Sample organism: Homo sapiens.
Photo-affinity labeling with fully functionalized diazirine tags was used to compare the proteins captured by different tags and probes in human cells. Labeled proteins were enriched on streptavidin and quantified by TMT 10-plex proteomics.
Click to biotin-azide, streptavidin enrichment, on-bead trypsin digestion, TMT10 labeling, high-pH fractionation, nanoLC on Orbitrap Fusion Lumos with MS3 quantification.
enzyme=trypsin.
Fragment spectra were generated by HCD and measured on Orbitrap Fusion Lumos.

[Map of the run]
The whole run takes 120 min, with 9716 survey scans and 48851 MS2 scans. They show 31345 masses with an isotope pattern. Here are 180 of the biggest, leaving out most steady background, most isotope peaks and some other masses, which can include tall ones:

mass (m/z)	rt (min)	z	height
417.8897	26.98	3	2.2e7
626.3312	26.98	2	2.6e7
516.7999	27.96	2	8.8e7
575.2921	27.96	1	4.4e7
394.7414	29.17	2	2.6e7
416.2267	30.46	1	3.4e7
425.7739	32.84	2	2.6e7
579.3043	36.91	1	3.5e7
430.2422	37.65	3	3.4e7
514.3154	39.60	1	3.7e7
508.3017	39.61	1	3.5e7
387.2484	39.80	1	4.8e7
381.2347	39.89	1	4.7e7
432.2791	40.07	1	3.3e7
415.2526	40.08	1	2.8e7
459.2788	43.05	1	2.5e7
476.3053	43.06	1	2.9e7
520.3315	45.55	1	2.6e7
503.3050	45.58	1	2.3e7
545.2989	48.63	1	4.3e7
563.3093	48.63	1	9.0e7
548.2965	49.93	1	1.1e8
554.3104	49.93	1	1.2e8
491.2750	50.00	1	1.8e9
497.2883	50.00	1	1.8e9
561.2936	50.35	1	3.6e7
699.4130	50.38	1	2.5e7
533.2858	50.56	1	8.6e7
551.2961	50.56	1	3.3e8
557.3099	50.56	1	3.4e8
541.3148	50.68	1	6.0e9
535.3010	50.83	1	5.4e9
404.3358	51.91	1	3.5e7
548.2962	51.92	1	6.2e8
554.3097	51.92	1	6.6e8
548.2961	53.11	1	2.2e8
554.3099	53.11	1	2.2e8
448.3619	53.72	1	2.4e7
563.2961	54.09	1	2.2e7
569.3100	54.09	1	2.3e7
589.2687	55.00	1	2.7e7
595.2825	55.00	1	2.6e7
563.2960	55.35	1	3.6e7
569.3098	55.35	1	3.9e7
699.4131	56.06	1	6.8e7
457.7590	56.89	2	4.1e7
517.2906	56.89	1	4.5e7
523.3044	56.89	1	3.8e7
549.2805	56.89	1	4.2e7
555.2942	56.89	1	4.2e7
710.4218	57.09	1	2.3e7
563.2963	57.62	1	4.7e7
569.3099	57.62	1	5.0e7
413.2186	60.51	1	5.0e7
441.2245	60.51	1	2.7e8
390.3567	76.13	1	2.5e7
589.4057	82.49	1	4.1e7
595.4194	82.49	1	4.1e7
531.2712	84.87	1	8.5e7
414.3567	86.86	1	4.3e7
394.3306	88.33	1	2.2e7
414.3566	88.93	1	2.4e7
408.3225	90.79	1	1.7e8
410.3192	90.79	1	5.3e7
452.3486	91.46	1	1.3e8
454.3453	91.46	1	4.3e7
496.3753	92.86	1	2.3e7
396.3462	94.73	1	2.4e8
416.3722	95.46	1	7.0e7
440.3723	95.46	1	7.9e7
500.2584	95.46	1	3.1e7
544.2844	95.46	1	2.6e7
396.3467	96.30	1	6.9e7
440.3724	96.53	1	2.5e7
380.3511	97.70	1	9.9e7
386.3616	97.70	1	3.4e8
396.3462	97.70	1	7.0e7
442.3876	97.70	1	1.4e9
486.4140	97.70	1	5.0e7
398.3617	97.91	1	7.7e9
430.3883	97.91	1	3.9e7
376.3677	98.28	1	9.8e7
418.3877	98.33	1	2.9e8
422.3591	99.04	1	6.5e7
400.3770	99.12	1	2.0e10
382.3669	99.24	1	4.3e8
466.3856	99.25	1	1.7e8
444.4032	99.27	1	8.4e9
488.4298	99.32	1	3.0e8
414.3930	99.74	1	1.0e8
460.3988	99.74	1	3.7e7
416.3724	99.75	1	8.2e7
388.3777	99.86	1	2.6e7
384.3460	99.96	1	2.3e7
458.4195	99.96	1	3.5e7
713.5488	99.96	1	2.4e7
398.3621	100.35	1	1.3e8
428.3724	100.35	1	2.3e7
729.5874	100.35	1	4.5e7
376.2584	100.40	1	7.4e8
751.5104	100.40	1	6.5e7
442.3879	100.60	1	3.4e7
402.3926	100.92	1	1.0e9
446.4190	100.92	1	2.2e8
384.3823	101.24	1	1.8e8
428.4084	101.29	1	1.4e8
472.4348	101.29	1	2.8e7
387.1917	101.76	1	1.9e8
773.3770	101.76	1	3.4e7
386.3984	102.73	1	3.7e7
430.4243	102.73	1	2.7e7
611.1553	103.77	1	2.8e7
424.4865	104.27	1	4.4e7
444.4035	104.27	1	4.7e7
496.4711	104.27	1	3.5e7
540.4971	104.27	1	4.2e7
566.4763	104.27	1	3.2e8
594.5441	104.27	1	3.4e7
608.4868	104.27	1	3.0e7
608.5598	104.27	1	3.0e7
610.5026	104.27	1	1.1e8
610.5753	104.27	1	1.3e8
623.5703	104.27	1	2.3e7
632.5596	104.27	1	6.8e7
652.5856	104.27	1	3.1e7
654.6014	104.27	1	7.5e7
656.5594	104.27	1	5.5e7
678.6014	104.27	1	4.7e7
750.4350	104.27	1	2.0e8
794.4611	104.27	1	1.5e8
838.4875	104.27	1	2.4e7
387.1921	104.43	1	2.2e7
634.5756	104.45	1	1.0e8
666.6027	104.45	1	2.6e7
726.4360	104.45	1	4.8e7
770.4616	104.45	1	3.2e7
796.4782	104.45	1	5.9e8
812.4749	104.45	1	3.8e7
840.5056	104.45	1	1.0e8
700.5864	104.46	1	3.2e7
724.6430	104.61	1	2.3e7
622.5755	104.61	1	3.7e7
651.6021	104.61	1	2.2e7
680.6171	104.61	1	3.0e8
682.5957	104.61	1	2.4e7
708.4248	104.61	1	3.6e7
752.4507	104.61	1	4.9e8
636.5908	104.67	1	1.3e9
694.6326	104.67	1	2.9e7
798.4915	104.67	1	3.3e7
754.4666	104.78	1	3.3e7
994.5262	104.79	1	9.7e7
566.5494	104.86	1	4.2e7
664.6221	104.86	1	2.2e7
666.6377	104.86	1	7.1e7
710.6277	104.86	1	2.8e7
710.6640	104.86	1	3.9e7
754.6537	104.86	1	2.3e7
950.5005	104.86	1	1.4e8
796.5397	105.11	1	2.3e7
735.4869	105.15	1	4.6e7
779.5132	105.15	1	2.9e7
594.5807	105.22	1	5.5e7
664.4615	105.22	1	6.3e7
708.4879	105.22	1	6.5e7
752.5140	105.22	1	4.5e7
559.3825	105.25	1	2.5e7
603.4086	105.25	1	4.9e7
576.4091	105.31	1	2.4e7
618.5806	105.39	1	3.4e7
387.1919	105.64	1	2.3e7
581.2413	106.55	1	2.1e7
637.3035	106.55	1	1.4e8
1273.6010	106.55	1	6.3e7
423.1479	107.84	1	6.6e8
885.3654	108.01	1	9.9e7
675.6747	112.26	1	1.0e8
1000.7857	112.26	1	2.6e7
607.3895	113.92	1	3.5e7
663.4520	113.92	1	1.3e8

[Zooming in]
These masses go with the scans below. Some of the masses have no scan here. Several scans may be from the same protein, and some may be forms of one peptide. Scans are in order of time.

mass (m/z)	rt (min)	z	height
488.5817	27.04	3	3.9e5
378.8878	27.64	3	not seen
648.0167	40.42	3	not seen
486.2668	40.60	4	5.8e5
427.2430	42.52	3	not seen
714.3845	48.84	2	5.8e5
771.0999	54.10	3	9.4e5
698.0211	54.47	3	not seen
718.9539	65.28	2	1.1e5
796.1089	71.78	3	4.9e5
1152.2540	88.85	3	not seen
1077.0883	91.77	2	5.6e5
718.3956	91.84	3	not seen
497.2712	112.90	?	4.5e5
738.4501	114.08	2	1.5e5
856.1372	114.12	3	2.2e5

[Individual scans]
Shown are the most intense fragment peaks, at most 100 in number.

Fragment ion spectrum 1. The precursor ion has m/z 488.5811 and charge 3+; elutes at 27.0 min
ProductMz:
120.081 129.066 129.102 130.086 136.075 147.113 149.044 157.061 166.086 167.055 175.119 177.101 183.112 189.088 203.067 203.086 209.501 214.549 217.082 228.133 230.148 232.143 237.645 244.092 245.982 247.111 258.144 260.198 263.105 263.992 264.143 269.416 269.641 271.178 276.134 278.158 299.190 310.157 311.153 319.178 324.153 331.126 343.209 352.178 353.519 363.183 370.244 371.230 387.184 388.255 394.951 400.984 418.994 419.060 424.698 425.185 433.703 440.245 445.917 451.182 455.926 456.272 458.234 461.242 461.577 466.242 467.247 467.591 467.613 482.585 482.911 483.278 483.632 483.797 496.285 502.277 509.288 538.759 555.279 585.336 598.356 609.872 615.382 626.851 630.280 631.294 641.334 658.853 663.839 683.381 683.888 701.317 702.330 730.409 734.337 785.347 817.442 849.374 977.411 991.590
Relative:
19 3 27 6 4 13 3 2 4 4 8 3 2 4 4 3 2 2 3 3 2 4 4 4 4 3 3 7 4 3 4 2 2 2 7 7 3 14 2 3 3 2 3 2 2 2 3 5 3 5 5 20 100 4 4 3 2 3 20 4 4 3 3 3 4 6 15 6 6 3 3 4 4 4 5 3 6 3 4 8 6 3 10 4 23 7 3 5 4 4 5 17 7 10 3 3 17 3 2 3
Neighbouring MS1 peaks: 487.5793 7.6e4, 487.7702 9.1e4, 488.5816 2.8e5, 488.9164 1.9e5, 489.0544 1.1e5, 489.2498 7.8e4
Matches:
* M(+15.99)M(+15.99)RPVSDQVQIK	0.99
Protein: PAT complex subunit CCDC47 (CCDC47, Q96A33)
Peaks accounted for:
mz,ion
129.102,y1-H2O
130.086,y1-NH3
147.113,y1
260.198,y2
324.153,b5++
331.126,int SDQ
370.244,y3-H2O
371.230,y3-NH3
387.184,b3-CH4SO
388.255,y3
425.185,b7++
451.182,b3
467.247,p-CH4SO+++
482.911,p-NH3+++
585.336,y10++
598.356,y5-NH3
615.382,y5
626.851,y11-CH4SO++
630.280,b5-NH3
658.853,y11++
730.409,y6
734.337,b6
817.442,y7
977.411,b8

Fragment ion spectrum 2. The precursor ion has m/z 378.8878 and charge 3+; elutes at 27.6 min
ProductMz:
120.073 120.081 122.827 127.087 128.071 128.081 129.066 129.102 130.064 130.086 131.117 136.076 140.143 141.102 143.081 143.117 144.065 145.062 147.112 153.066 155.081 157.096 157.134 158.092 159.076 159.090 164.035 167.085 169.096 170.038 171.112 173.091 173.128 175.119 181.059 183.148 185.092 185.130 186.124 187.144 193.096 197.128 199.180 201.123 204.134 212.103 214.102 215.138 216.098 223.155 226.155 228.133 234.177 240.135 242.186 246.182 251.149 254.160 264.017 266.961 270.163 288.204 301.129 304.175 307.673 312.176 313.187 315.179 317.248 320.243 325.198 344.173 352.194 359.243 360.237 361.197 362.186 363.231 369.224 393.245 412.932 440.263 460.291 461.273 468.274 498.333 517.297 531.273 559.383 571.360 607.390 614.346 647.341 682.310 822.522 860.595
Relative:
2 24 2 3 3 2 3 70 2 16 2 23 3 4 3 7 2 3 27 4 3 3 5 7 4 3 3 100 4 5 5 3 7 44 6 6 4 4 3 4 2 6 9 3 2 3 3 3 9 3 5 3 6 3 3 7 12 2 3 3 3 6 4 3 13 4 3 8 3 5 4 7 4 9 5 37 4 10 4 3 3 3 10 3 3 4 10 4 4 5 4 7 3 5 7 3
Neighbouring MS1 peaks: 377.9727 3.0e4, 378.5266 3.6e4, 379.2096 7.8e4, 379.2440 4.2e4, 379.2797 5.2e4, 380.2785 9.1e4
Matches:
* SQPSKTLFVK	0.50
Protein: Nucleolin (NCL, P19338), if the peptide is right
Peaks accounted for:
mz,ion
120.081,F immonium
129.102,y1-H2O
130.086,y1-NH3
147.112,y1
197.128,y3++
216.098,b2
246.182,y2
359.243,y6-H2O++
393.245,y3
460.291,y8++
607.390,y5
822.522,y7

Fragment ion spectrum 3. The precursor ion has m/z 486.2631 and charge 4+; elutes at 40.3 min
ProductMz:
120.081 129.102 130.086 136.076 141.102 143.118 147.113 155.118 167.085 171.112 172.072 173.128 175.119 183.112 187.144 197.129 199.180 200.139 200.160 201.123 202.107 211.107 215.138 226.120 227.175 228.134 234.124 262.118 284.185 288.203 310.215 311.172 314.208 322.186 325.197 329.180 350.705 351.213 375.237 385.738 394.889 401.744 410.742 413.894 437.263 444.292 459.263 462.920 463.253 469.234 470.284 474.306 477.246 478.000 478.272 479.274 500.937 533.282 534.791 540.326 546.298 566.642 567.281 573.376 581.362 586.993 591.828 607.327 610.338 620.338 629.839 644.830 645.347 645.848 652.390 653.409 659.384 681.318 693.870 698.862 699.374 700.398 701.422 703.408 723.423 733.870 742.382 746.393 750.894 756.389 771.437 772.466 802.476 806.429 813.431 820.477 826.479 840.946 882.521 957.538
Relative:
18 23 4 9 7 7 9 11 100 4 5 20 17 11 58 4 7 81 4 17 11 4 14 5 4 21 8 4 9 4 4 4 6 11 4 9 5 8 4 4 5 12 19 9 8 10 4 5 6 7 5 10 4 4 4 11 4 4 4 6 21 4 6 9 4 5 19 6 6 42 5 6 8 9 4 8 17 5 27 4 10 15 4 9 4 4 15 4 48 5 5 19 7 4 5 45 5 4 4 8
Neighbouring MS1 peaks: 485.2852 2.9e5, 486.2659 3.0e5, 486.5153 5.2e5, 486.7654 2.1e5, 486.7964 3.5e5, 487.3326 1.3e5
Matches:
* NITLNFGPQHPAAHGVLR	0.99
Protein: NADH dehydrogenase [ubiquinone] iron-sulfur protein 2, mitochondrial (NDUFS2, O75306)
Peaks accounted for:
mz,ion
120.081,F immonium
175.119,y1
200.139,a2
211.107,b2-NH3
228.134,b2
288.203,y2
311.172,b3-H2O
329.180,b3
394.889,y11+++
410.742,y8++
413.894,y12+++
444.292,y4
462.920,y13+++
463.253,y13+++ iso1
479.274,y9++
500.937,y14+++
533.282,int PAAHGV
534.791,y10-NH3++
591.828,y11++
620.338,y12++
652.390,y6
693.870,y13++
723.423,y7
742.382,b7-H2O
750.894,y14++
820.477,y8
957.538,y9

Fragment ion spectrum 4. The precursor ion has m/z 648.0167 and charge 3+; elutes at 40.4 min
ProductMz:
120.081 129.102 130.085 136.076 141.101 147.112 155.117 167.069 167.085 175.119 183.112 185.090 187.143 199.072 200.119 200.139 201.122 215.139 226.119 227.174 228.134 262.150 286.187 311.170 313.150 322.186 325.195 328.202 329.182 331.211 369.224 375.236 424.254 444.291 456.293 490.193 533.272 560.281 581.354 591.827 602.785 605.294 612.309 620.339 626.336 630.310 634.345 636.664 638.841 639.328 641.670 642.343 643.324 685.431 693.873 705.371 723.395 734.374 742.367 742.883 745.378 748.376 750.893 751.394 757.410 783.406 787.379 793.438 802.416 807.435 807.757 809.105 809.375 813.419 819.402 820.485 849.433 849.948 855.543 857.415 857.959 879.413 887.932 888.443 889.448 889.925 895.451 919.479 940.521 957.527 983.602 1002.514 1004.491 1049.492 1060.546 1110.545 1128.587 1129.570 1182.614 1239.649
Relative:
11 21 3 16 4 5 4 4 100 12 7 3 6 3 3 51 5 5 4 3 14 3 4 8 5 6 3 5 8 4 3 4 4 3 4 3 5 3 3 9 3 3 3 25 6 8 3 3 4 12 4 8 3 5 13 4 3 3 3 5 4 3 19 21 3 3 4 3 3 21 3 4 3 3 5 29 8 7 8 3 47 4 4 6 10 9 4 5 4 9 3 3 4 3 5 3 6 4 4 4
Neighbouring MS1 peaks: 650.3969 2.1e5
Same neutral mass as scan 3, in a different charge state and at about the same time. Shared peaks include scan 3's y1, y4, y8, y9, y11++, y12++, y13++ and y14++.
Matches:
* NITLNFGPQHPAAHGVLR	0.99
Protein: NADH dehydrogenase [ubiquinone] iron-sulfur protein 2, mitochondrial (NDUFS2, O75306)
Peaks accounted for:
mz,ion
120.081,F immonium
175.119,y1
187.143,int IT-CO
200.139,a2
215.139,int IT
226.119,int PQ
228.134,b2
311.170,b3-H2O
329.182,b3
424.254,b4-H2O
444.291,y4
581.354,y5
591.827,y11++
620.339,y12++
642.343,p-NH3+++
693.873,y13++
750.893,y14++
751.394,y14++ iso1
807.435,y15++
819.402,b16-NH3++
820.485,y8
857.959,y16++
940.521,y9-NH3
957.527,y9

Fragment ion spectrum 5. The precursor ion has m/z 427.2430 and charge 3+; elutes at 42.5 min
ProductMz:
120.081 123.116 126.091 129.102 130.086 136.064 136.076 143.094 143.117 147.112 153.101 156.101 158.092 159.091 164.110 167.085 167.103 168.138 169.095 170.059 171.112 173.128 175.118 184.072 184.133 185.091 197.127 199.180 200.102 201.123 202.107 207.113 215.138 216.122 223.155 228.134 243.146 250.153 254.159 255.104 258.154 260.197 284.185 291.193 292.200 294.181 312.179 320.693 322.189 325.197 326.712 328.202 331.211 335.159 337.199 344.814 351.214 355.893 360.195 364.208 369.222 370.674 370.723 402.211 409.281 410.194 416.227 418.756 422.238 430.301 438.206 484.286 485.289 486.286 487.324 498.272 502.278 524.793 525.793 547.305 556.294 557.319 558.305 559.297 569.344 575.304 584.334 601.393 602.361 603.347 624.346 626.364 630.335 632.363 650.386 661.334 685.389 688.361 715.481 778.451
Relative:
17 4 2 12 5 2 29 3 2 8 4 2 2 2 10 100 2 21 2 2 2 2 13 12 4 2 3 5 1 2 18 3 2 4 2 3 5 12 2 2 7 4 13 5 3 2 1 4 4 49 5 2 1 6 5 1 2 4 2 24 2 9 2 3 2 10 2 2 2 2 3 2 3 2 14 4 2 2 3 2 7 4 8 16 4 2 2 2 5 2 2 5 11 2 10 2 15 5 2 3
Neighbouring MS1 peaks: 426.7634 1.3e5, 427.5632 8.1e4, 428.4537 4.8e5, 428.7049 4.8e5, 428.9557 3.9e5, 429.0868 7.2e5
Matches:
* RTPFGAYGGLLK	0.99
Protein: 3-ketoacyl-CoA thiolase, mitochondrial (ACAA2, P42765)
Peaks accounted for:
mz,ion
120.081,F immonium
129.102,y1-H2O
130.086,y1-NH3
136.076,Y immonium
147.112,y1
228.134,int GGL
258.154,b2
260.197,y2
337.199,b3-H2O
430.301,y4
487.324,y5
502.278,b4
558.305,b11-H2O++
559.297,b5
630.335,b6
650.386,y6
778.451,y8

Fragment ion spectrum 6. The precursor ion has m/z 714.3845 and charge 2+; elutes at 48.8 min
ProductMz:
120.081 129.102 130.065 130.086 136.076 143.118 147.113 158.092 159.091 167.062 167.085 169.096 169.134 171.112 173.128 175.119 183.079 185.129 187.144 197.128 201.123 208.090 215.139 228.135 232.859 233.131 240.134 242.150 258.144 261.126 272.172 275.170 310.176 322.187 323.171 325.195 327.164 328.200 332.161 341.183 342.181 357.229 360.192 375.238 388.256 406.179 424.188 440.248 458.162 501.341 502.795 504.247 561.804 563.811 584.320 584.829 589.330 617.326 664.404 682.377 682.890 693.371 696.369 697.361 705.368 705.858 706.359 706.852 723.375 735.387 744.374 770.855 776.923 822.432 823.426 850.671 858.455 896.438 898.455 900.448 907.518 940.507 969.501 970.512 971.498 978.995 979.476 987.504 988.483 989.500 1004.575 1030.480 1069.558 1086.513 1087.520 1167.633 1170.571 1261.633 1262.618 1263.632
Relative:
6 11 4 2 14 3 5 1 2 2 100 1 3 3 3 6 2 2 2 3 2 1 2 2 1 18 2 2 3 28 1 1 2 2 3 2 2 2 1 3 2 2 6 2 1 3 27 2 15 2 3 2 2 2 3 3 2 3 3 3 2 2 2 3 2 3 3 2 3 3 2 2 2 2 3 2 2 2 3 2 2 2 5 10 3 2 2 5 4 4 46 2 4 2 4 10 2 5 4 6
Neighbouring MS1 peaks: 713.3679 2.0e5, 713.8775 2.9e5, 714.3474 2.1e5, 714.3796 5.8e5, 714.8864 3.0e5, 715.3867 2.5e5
Matches:
* M(+15.99)LYPGSVYLLQK	0.99
Protein: Phosphatidylserine lipase ABHD16A (ABHD16A, O95870)
Peaks accounted for:
mz,ion
129.102,y1-H2O
130.086,y1-NH3
136.076,Y immonium
147.113,y1
197.128,b2-CH4SO
233.131,a2
258.144,y2-NH3
261.126,b2
275.170,y2
341.183,int PGSV
360.192,b3-CH4SO
388.256,y3
406.179,b3-H2O
424.188,b3
501.341,y4
502.795,y9++
504.247,int PGSVY
584.320,y10++
617.326,int PGSVYL
664.404,y5
705.368,p-H2O++
705.858,p-NH3++
706.359,p-NH3++ iso1
907.518,y8
1004.575,y9
1167.633,y10
1263.632,b11-H2O

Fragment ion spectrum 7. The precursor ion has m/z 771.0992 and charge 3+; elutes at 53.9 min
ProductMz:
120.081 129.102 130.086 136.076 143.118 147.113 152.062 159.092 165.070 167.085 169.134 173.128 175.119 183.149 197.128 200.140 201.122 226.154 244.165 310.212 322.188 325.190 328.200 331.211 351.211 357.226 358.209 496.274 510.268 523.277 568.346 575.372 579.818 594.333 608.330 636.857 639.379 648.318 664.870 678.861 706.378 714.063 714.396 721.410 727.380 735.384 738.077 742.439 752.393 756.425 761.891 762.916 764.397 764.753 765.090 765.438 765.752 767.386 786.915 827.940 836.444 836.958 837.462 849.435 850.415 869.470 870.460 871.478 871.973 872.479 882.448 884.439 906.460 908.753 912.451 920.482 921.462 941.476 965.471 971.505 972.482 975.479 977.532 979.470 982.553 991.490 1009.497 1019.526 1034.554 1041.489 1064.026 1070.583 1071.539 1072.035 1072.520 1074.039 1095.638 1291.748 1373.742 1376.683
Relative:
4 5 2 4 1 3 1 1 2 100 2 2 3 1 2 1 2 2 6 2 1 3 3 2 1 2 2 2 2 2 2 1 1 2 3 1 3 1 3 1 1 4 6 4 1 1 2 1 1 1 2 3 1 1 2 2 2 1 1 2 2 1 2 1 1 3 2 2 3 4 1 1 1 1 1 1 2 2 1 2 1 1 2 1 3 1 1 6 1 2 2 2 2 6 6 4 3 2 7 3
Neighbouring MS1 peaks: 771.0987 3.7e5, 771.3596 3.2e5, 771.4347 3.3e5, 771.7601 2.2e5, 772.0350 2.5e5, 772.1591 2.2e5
Matches:
* GAIVHYTILNNHVYRRSLGK	0.30
* AVAAESHFLRVFLFFRPFR via the M+1 peak	0.10
Another sequence also explains some of the peaks.
Fragments explained for the leading candidate:
mz,ion
129.102,y1-H2O
130.086,y1-NH3
136.076,Y immonium
147.113,y1
765.090,p-H2O+++
837.462,b8-H2O
977.532,y16-NH3++

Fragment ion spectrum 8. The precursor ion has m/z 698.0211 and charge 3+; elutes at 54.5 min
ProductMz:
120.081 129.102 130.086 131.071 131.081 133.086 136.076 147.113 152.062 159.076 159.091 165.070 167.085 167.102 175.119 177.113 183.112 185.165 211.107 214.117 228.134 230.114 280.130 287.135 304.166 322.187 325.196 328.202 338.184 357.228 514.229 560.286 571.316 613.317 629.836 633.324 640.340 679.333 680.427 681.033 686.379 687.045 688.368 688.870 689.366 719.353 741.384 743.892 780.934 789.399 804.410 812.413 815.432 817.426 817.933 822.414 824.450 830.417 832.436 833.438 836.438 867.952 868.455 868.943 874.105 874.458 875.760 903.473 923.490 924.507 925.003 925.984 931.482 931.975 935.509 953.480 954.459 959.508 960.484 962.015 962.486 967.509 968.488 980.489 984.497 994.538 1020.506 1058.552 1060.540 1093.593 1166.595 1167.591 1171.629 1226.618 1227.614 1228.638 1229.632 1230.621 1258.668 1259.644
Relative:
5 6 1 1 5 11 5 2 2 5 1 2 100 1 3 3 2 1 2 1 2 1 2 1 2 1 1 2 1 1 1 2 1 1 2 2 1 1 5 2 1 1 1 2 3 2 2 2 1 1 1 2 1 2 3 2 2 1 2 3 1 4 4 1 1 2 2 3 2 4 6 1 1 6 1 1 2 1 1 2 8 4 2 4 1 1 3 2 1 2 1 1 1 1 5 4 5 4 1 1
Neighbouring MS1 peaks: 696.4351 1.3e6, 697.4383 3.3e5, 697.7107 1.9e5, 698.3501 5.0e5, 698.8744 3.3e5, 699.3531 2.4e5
Matches:
* SAAGATFDLSLFVAQKM(+15.99)YR	0.99
Protein: Mitochondrial import receptor subunit TOM22 homolog (TOMM22, Q9NS69)
Peaks accounted for:
mz,ion
120.081,F immonium
131.081,a2
136.076,Y immonium
159.076,b2
175.119,y1
230.114,b3
287.135,b4
338.184,y2
613.317,y4
629.836,y10++
686.379,y11++
741.384,y5
743.892,y12++
804.410,b16++
812.413,y6
817.426,y13++
817.933,y13++ iso1
867.952,y14++
868.455,y14++ iso1
868.943,b17-H2O++
903.473,y15++
931.975,y16++
967.509,y17++
1058.552,y8
1171.629,y9
1258.668,y10

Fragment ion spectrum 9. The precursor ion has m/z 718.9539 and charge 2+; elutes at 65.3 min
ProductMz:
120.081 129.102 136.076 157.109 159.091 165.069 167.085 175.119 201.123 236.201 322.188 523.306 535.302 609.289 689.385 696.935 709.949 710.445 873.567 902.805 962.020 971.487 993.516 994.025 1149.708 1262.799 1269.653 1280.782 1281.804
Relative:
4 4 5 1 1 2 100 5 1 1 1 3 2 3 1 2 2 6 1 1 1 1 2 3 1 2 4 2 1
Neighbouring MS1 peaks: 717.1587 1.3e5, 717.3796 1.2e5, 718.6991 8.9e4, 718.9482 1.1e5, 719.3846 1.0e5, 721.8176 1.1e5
Matches:
* RTILLLYYLLR	0.90
Protein: Peroxisomal membrane protein PEX16 (PEX16, Q9Y5Y5)
Peaks accounted for:
mz,ion
136.076,Y immonium
157.109,y1-H2O
175.119,y1
709.949,p-H2O++
710.445,p-NH3++
873.567,b7
1149.708,b9
1262.799,b10
1280.782,y10

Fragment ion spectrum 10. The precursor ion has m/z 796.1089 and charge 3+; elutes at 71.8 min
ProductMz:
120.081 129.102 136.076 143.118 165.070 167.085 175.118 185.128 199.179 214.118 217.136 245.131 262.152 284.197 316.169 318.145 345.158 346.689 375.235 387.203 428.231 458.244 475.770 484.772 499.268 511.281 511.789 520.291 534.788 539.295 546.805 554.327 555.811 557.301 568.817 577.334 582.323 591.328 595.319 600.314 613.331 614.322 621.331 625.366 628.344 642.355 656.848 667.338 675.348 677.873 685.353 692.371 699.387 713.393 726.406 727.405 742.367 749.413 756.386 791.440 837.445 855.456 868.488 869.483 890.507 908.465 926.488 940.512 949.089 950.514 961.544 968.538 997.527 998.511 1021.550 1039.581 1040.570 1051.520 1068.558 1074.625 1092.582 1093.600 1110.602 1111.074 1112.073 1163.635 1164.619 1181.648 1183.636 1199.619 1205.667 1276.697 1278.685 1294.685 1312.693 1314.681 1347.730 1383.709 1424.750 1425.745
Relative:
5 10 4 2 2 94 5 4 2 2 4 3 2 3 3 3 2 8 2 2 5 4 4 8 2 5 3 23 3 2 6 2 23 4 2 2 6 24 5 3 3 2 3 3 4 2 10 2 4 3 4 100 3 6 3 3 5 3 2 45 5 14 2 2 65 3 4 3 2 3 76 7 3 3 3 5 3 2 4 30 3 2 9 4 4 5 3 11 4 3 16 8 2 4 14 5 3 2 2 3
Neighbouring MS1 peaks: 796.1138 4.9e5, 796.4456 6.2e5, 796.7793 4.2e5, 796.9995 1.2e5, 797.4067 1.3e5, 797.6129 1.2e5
Matches:
* ELKDAGAGLLAAAMIAVVPGYISR	0.99
Protein: Dolichyl-diphosphooligosaccharide--protein glycosyltransferase subunit STT3A (STT3A, P46977)
Peaks accounted for:
mz,ion
136.076,Y immonium
175.118,y1
185.128,int LA
214.118,int AAA
217.136,int MI-CO
245.131,int MI
262.152,y2
284.197,int GLL
316.169,int AMI
318.145,int PGY
345.158,int AAAM
346.689,y6++
375.235,y3
387.203,int AAMI
428.231,b9++
475.770,b10-H2O++
484.772,b10++
511.281,b11-H2O++
520.291,b11++
546.805,b12-H2O++
555.811,b12++
582.323,b13-H2O++
591.328,b13++
595.319,y5
656.848,b14++
667.338,b7-H2O
675.348,y6-NH3
685.353,b7
692.371,y6
713.393,b15++
742.367,b8
791.440,y7
837.445,b9-H2O
855.456,b9
890.507,y8
961.544,y9
968.538,b10
1039.581,b11
1074.625,y10
1110.602,b12
1163.635,b13-H2O
1164.619,b13-NH3
1181.648,b13
1205.667,y11
1276.697,y12
1294.685,b14-H2O
1312.693,b14
1347.730,y13

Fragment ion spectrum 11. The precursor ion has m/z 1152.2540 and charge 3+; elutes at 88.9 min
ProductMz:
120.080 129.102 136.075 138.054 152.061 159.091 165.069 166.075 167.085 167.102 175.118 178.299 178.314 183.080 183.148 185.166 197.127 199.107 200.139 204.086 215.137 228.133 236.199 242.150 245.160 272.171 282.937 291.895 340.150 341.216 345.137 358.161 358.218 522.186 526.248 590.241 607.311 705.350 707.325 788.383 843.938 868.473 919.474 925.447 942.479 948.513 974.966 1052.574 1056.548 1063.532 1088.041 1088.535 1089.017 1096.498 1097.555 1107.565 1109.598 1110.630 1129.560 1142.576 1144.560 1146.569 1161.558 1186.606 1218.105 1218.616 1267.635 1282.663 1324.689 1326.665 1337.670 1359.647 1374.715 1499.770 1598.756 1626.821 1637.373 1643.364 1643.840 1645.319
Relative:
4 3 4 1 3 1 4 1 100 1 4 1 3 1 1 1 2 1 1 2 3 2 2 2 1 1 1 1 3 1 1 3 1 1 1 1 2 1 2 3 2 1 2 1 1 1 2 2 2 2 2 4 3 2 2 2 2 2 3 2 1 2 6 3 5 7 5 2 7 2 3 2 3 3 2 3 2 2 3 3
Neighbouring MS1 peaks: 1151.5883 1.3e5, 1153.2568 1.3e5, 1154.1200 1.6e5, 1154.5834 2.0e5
Matches:
* ELDVSYVLVIFGGLTGYSSDDINKFLWM(+15.99)VR via the M+2 peak	0.85
Protein: Dolichyl-diphosphooligosaccharide--protein glycosyltransferase subunit STT3A (STT3A, P46977)
Peaks accounted for:
mz,ion
120.080,F immonium
136.075,Y immonium
159.091,W immonium
175.118,y1
215.137,a2
228.133,int GGL
340.150,b3-H2O
358.161,b3
526.248,b5-H2O
607.311,y4
707.325,b6
788.383,b7-H2O
919.474,b8
1088.041,y19++
1088.535,y19++ iso1
1109.598,y8
1129.560,y20-CH4SO++
1161.558,y20++
1218.105,y21++
1218.616,y21++ iso1
1267.635,y22++
1374.715,b13-H2O
1626.821,y13

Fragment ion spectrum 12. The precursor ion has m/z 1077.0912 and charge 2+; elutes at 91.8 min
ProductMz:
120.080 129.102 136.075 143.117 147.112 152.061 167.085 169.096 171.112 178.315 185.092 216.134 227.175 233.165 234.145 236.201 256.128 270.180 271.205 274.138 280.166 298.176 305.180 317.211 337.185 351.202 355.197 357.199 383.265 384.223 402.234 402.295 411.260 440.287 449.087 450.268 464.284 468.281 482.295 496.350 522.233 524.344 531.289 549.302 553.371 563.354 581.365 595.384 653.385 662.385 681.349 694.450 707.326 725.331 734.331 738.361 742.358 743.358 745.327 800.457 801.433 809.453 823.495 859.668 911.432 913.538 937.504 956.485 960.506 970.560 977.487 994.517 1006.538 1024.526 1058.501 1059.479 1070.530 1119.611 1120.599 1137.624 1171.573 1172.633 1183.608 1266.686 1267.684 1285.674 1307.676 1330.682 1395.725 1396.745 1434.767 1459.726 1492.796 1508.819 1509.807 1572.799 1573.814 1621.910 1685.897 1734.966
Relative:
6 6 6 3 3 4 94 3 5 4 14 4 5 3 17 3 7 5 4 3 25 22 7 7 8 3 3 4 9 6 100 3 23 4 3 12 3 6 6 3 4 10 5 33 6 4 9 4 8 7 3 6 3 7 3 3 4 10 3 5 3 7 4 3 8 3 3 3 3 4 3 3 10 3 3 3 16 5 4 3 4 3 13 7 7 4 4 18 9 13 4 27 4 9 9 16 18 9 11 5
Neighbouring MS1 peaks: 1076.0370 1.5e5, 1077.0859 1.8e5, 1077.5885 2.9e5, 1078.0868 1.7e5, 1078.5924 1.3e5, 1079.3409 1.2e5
Matches:
* VAPSILIEFINM(+15.99)FLFPASK	0.99
Protein: V-type proton ATPase 116 kDa subunit a 2 (ATP6V0A2, Q9Y487)
Peaks accounted for:
mz,ion
120.080,F immonium
129.102,y1-H2O
143.117,a2
147.112,y1
169.096,int AP
171.112,b2
185.092,int PS
216.134,y2-H2O
227.175,int IL
234.145,y2
256.128,int APS
280.166,int PSI-H2O
298.176,int PSI
305.180,y3
337.185,b4-H2O
355.197,b4
384.223,y4-H2O
402.234,y4
411.260,int PSIL
440.287,a5
450.268,b5-H2O
468.281,b5
522.233,int FINM(+15.99)
524.344,int PSILI
531.289,y5-H2O
549.302,y5
553.371,a6
563.354,b6-H2O
581.365,b6
653.385,int PSILIE
662.385,y6
694.450,b7
809.453,y7
823.495,b8
956.485,y8
970.560,b9
1006.538,y9-CH4SO
1070.530,y9
1119.611,y10-CH4SO
1183.608,y10
1266.686,y11-CH4SO
1267.684,y11-CH4SO iso1
1330.682,y11
1395.725,y12-CH4SO
1459.726,y12
1508.819,y13-CH4SO
1572.799,y13
1573.814,y13 iso1
1685.897,y14

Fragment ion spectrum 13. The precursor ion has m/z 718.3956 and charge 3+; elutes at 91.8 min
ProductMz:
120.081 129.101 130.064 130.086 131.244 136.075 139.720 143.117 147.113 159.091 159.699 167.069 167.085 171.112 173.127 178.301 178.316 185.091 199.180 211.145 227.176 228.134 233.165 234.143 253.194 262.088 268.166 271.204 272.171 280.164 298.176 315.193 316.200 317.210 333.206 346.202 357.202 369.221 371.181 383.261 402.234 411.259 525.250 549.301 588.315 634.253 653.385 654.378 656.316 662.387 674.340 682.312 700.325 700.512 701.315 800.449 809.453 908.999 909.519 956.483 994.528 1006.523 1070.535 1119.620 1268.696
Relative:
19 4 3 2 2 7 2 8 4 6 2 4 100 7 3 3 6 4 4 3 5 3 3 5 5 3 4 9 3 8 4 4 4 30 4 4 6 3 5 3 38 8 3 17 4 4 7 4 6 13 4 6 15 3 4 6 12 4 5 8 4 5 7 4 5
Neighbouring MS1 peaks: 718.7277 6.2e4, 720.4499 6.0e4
The same neutral mass as scan 12, in a different charge state and at about the same time. Shared peaks include scan 12's y1, y2, y4, y5, y6, y7, y8 and y9.
Matches:
* VAPSILIEFINM(+15.99)FLFPASK	0.99
Protein: V-type proton ATPase 116 kDa subunit a 2 (ATP6V0A2, Q9Y487)
Peaks accounted for:
mz,ion
120.081,F immonium
129.101,y1-H2O
130.086,y1-NH3
143.117,a2
147.113,y1
171.112,b2
234.143,y2
268.166,b3
280.164,int PSI-H2O
298.176,int PSI
402.234,y4
411.259,int PSIL
549.301,y5
653.385,int PSILIE
662.387,y6
809.453,y7
956.483,y8
1070.535,y9
1119.620,y10-CH4SO

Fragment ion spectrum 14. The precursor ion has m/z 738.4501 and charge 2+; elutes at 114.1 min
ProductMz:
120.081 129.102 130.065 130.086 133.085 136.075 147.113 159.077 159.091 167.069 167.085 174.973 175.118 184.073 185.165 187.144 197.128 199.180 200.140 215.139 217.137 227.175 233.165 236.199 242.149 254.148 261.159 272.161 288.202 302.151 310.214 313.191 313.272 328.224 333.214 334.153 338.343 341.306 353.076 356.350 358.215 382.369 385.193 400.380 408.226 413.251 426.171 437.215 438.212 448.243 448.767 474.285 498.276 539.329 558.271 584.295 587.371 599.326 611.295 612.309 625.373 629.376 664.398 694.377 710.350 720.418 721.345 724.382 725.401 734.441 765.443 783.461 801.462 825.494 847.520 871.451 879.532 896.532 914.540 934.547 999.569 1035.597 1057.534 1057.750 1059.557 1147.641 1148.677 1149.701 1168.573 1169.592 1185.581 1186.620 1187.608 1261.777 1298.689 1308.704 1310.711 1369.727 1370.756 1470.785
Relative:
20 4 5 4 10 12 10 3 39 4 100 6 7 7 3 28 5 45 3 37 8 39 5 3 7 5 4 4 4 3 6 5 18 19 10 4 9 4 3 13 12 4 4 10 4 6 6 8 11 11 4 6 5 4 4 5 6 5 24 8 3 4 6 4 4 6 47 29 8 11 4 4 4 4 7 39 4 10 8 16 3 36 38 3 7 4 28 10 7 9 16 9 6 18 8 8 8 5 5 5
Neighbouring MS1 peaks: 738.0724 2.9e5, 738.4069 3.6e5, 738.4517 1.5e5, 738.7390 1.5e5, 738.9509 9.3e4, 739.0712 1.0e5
Matches:
* TLLLTSLFLWIR	0.99
Protein: NADH-ubiquinone oxidoreductase chain 1 (MT-ND1, P03886)
Peaks accounted for:
mz,ion
120.081,F immonium
159.091,W immonium
175.118,y1
187.144,a2
197.128,b2-H2O
215.139,b2
288.202,y2
310.214,b3-H2O
328.224,b3
413.251,int LWI
474.285,y3
587.371,y4
629.376,b6
734.441,y5
847.520,y6
934.547,y7
1035.597,y8
1148.677,y9
1261.777,y10
Probable co-eluting peptide: IIMIGTLTALQWFIYDSVK [z=3] - y1 147.113, b2 227.175, y3 333.214, b3 358.215, y4 448.243, y6 724.382, y7 871.451, b9 914.540, y8 1057.534

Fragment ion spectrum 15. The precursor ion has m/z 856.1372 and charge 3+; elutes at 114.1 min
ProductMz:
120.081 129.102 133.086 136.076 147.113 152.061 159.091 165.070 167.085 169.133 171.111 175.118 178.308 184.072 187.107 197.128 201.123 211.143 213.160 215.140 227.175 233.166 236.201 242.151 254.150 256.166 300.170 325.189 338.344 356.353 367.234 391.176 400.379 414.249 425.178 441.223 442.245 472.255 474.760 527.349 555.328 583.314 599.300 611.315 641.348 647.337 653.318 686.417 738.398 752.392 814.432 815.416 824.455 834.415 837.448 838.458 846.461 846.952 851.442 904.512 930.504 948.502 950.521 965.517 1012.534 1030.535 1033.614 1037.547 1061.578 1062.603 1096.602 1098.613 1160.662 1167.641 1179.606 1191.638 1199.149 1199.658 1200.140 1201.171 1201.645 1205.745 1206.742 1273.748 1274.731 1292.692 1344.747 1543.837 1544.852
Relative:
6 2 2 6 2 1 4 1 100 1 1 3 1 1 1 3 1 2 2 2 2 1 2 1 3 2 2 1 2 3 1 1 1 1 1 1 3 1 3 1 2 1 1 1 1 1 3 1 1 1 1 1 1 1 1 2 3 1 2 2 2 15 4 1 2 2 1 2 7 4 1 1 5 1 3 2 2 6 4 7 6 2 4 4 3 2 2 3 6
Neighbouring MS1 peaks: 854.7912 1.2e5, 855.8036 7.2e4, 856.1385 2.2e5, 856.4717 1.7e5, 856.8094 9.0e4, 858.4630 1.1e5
Matches:
* AALWIGTTSFMILVLPVVFETEK via the M+1 peak	0.99
Protein: Mitochondrial import receptor subunit TOM22 homolog (TOMM22, Q9NS69)
Peaks accounted for:
mz,ion
120.081,F immonium
129.102,y1-H2O
147.113,y1
159.091,W immonium
256.166,b3
414.249,a4
442.245,b4
474.760,y8++
555.328,b5
653.318,y5
752.392,y6
814.432,b8
824.455,y14-NH3++
834.415,y7-NH3
851.442,y7
930.504,y8-H2O
948.502,y8
1030.535,b10-H2O
1061.578,y9
1062.603,y19++
1160.662,y10
1179.606,b11
1273.748,y11
1292.692,b12

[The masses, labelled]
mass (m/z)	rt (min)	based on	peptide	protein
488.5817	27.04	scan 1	M(+15.99)M(+15.99)RPVSDQVQIK	CCDC47
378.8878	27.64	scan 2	SQPSKTLFVK (uncertain)	NCL, if the peptide is right
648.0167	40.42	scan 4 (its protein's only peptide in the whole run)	NITLNFGPQHPAAHGVLR	NDUFS2 (rests on one peptide)
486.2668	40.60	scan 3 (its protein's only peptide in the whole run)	NITLNFGPQHPAAHGVLR	NDUFS2 (rests on one peptide)
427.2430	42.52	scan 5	RTPFGAYGGLLK	ACAA2
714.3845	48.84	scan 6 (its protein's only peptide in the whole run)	M(+15.99)LYPGSVYLLQK	ABHD16A (rests on one peptide)
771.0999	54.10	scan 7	GAIVHYTILNNHVYRRSLGK (only a guess)	-
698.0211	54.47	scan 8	SAAGATFDLSLFVAQKM(+15.99)YR	TOMM22
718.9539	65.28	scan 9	RTILLLYYLLR	PEX16
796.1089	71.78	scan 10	ELKDAGAGLLAAAMIAVVPGYISR	STT3A
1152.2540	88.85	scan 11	ELDVSYVLVIFGGLTGYSSDDINKFLWM(+15.99)VR via the M+2 peak	STT3A
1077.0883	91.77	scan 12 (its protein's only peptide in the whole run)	VAPSILIEFINM(+15.99)FLFPASK	ATP6V0A2 (rests on one peptide)
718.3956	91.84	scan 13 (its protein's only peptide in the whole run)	VAPSILIEFINM(+15.99)FLFPASK	ATP6V0A2 (rests on one peptide)
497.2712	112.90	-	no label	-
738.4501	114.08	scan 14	TLLLTSLFLWIR	MT-ND1
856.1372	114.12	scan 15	AALWIGTTSFMILVLPVVFETEK via the M+1 peak	TOMM22

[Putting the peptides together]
- Scans 8 and 15: 2 peptides of Mitochondrial import receptor subunit TOM22 homolog (TOMM22, Q9NS69). These scans cover residues 61-79 and 83-105 of its 142 residues.
- Scans 10 and 11: 2 peptides of Dolichyl-diphosphooligosaccharide--protein glycosyltransferase subunit STT3A (STT3A, P46977). These scans cover residues 137-160 and 572-601 of its 705 residues.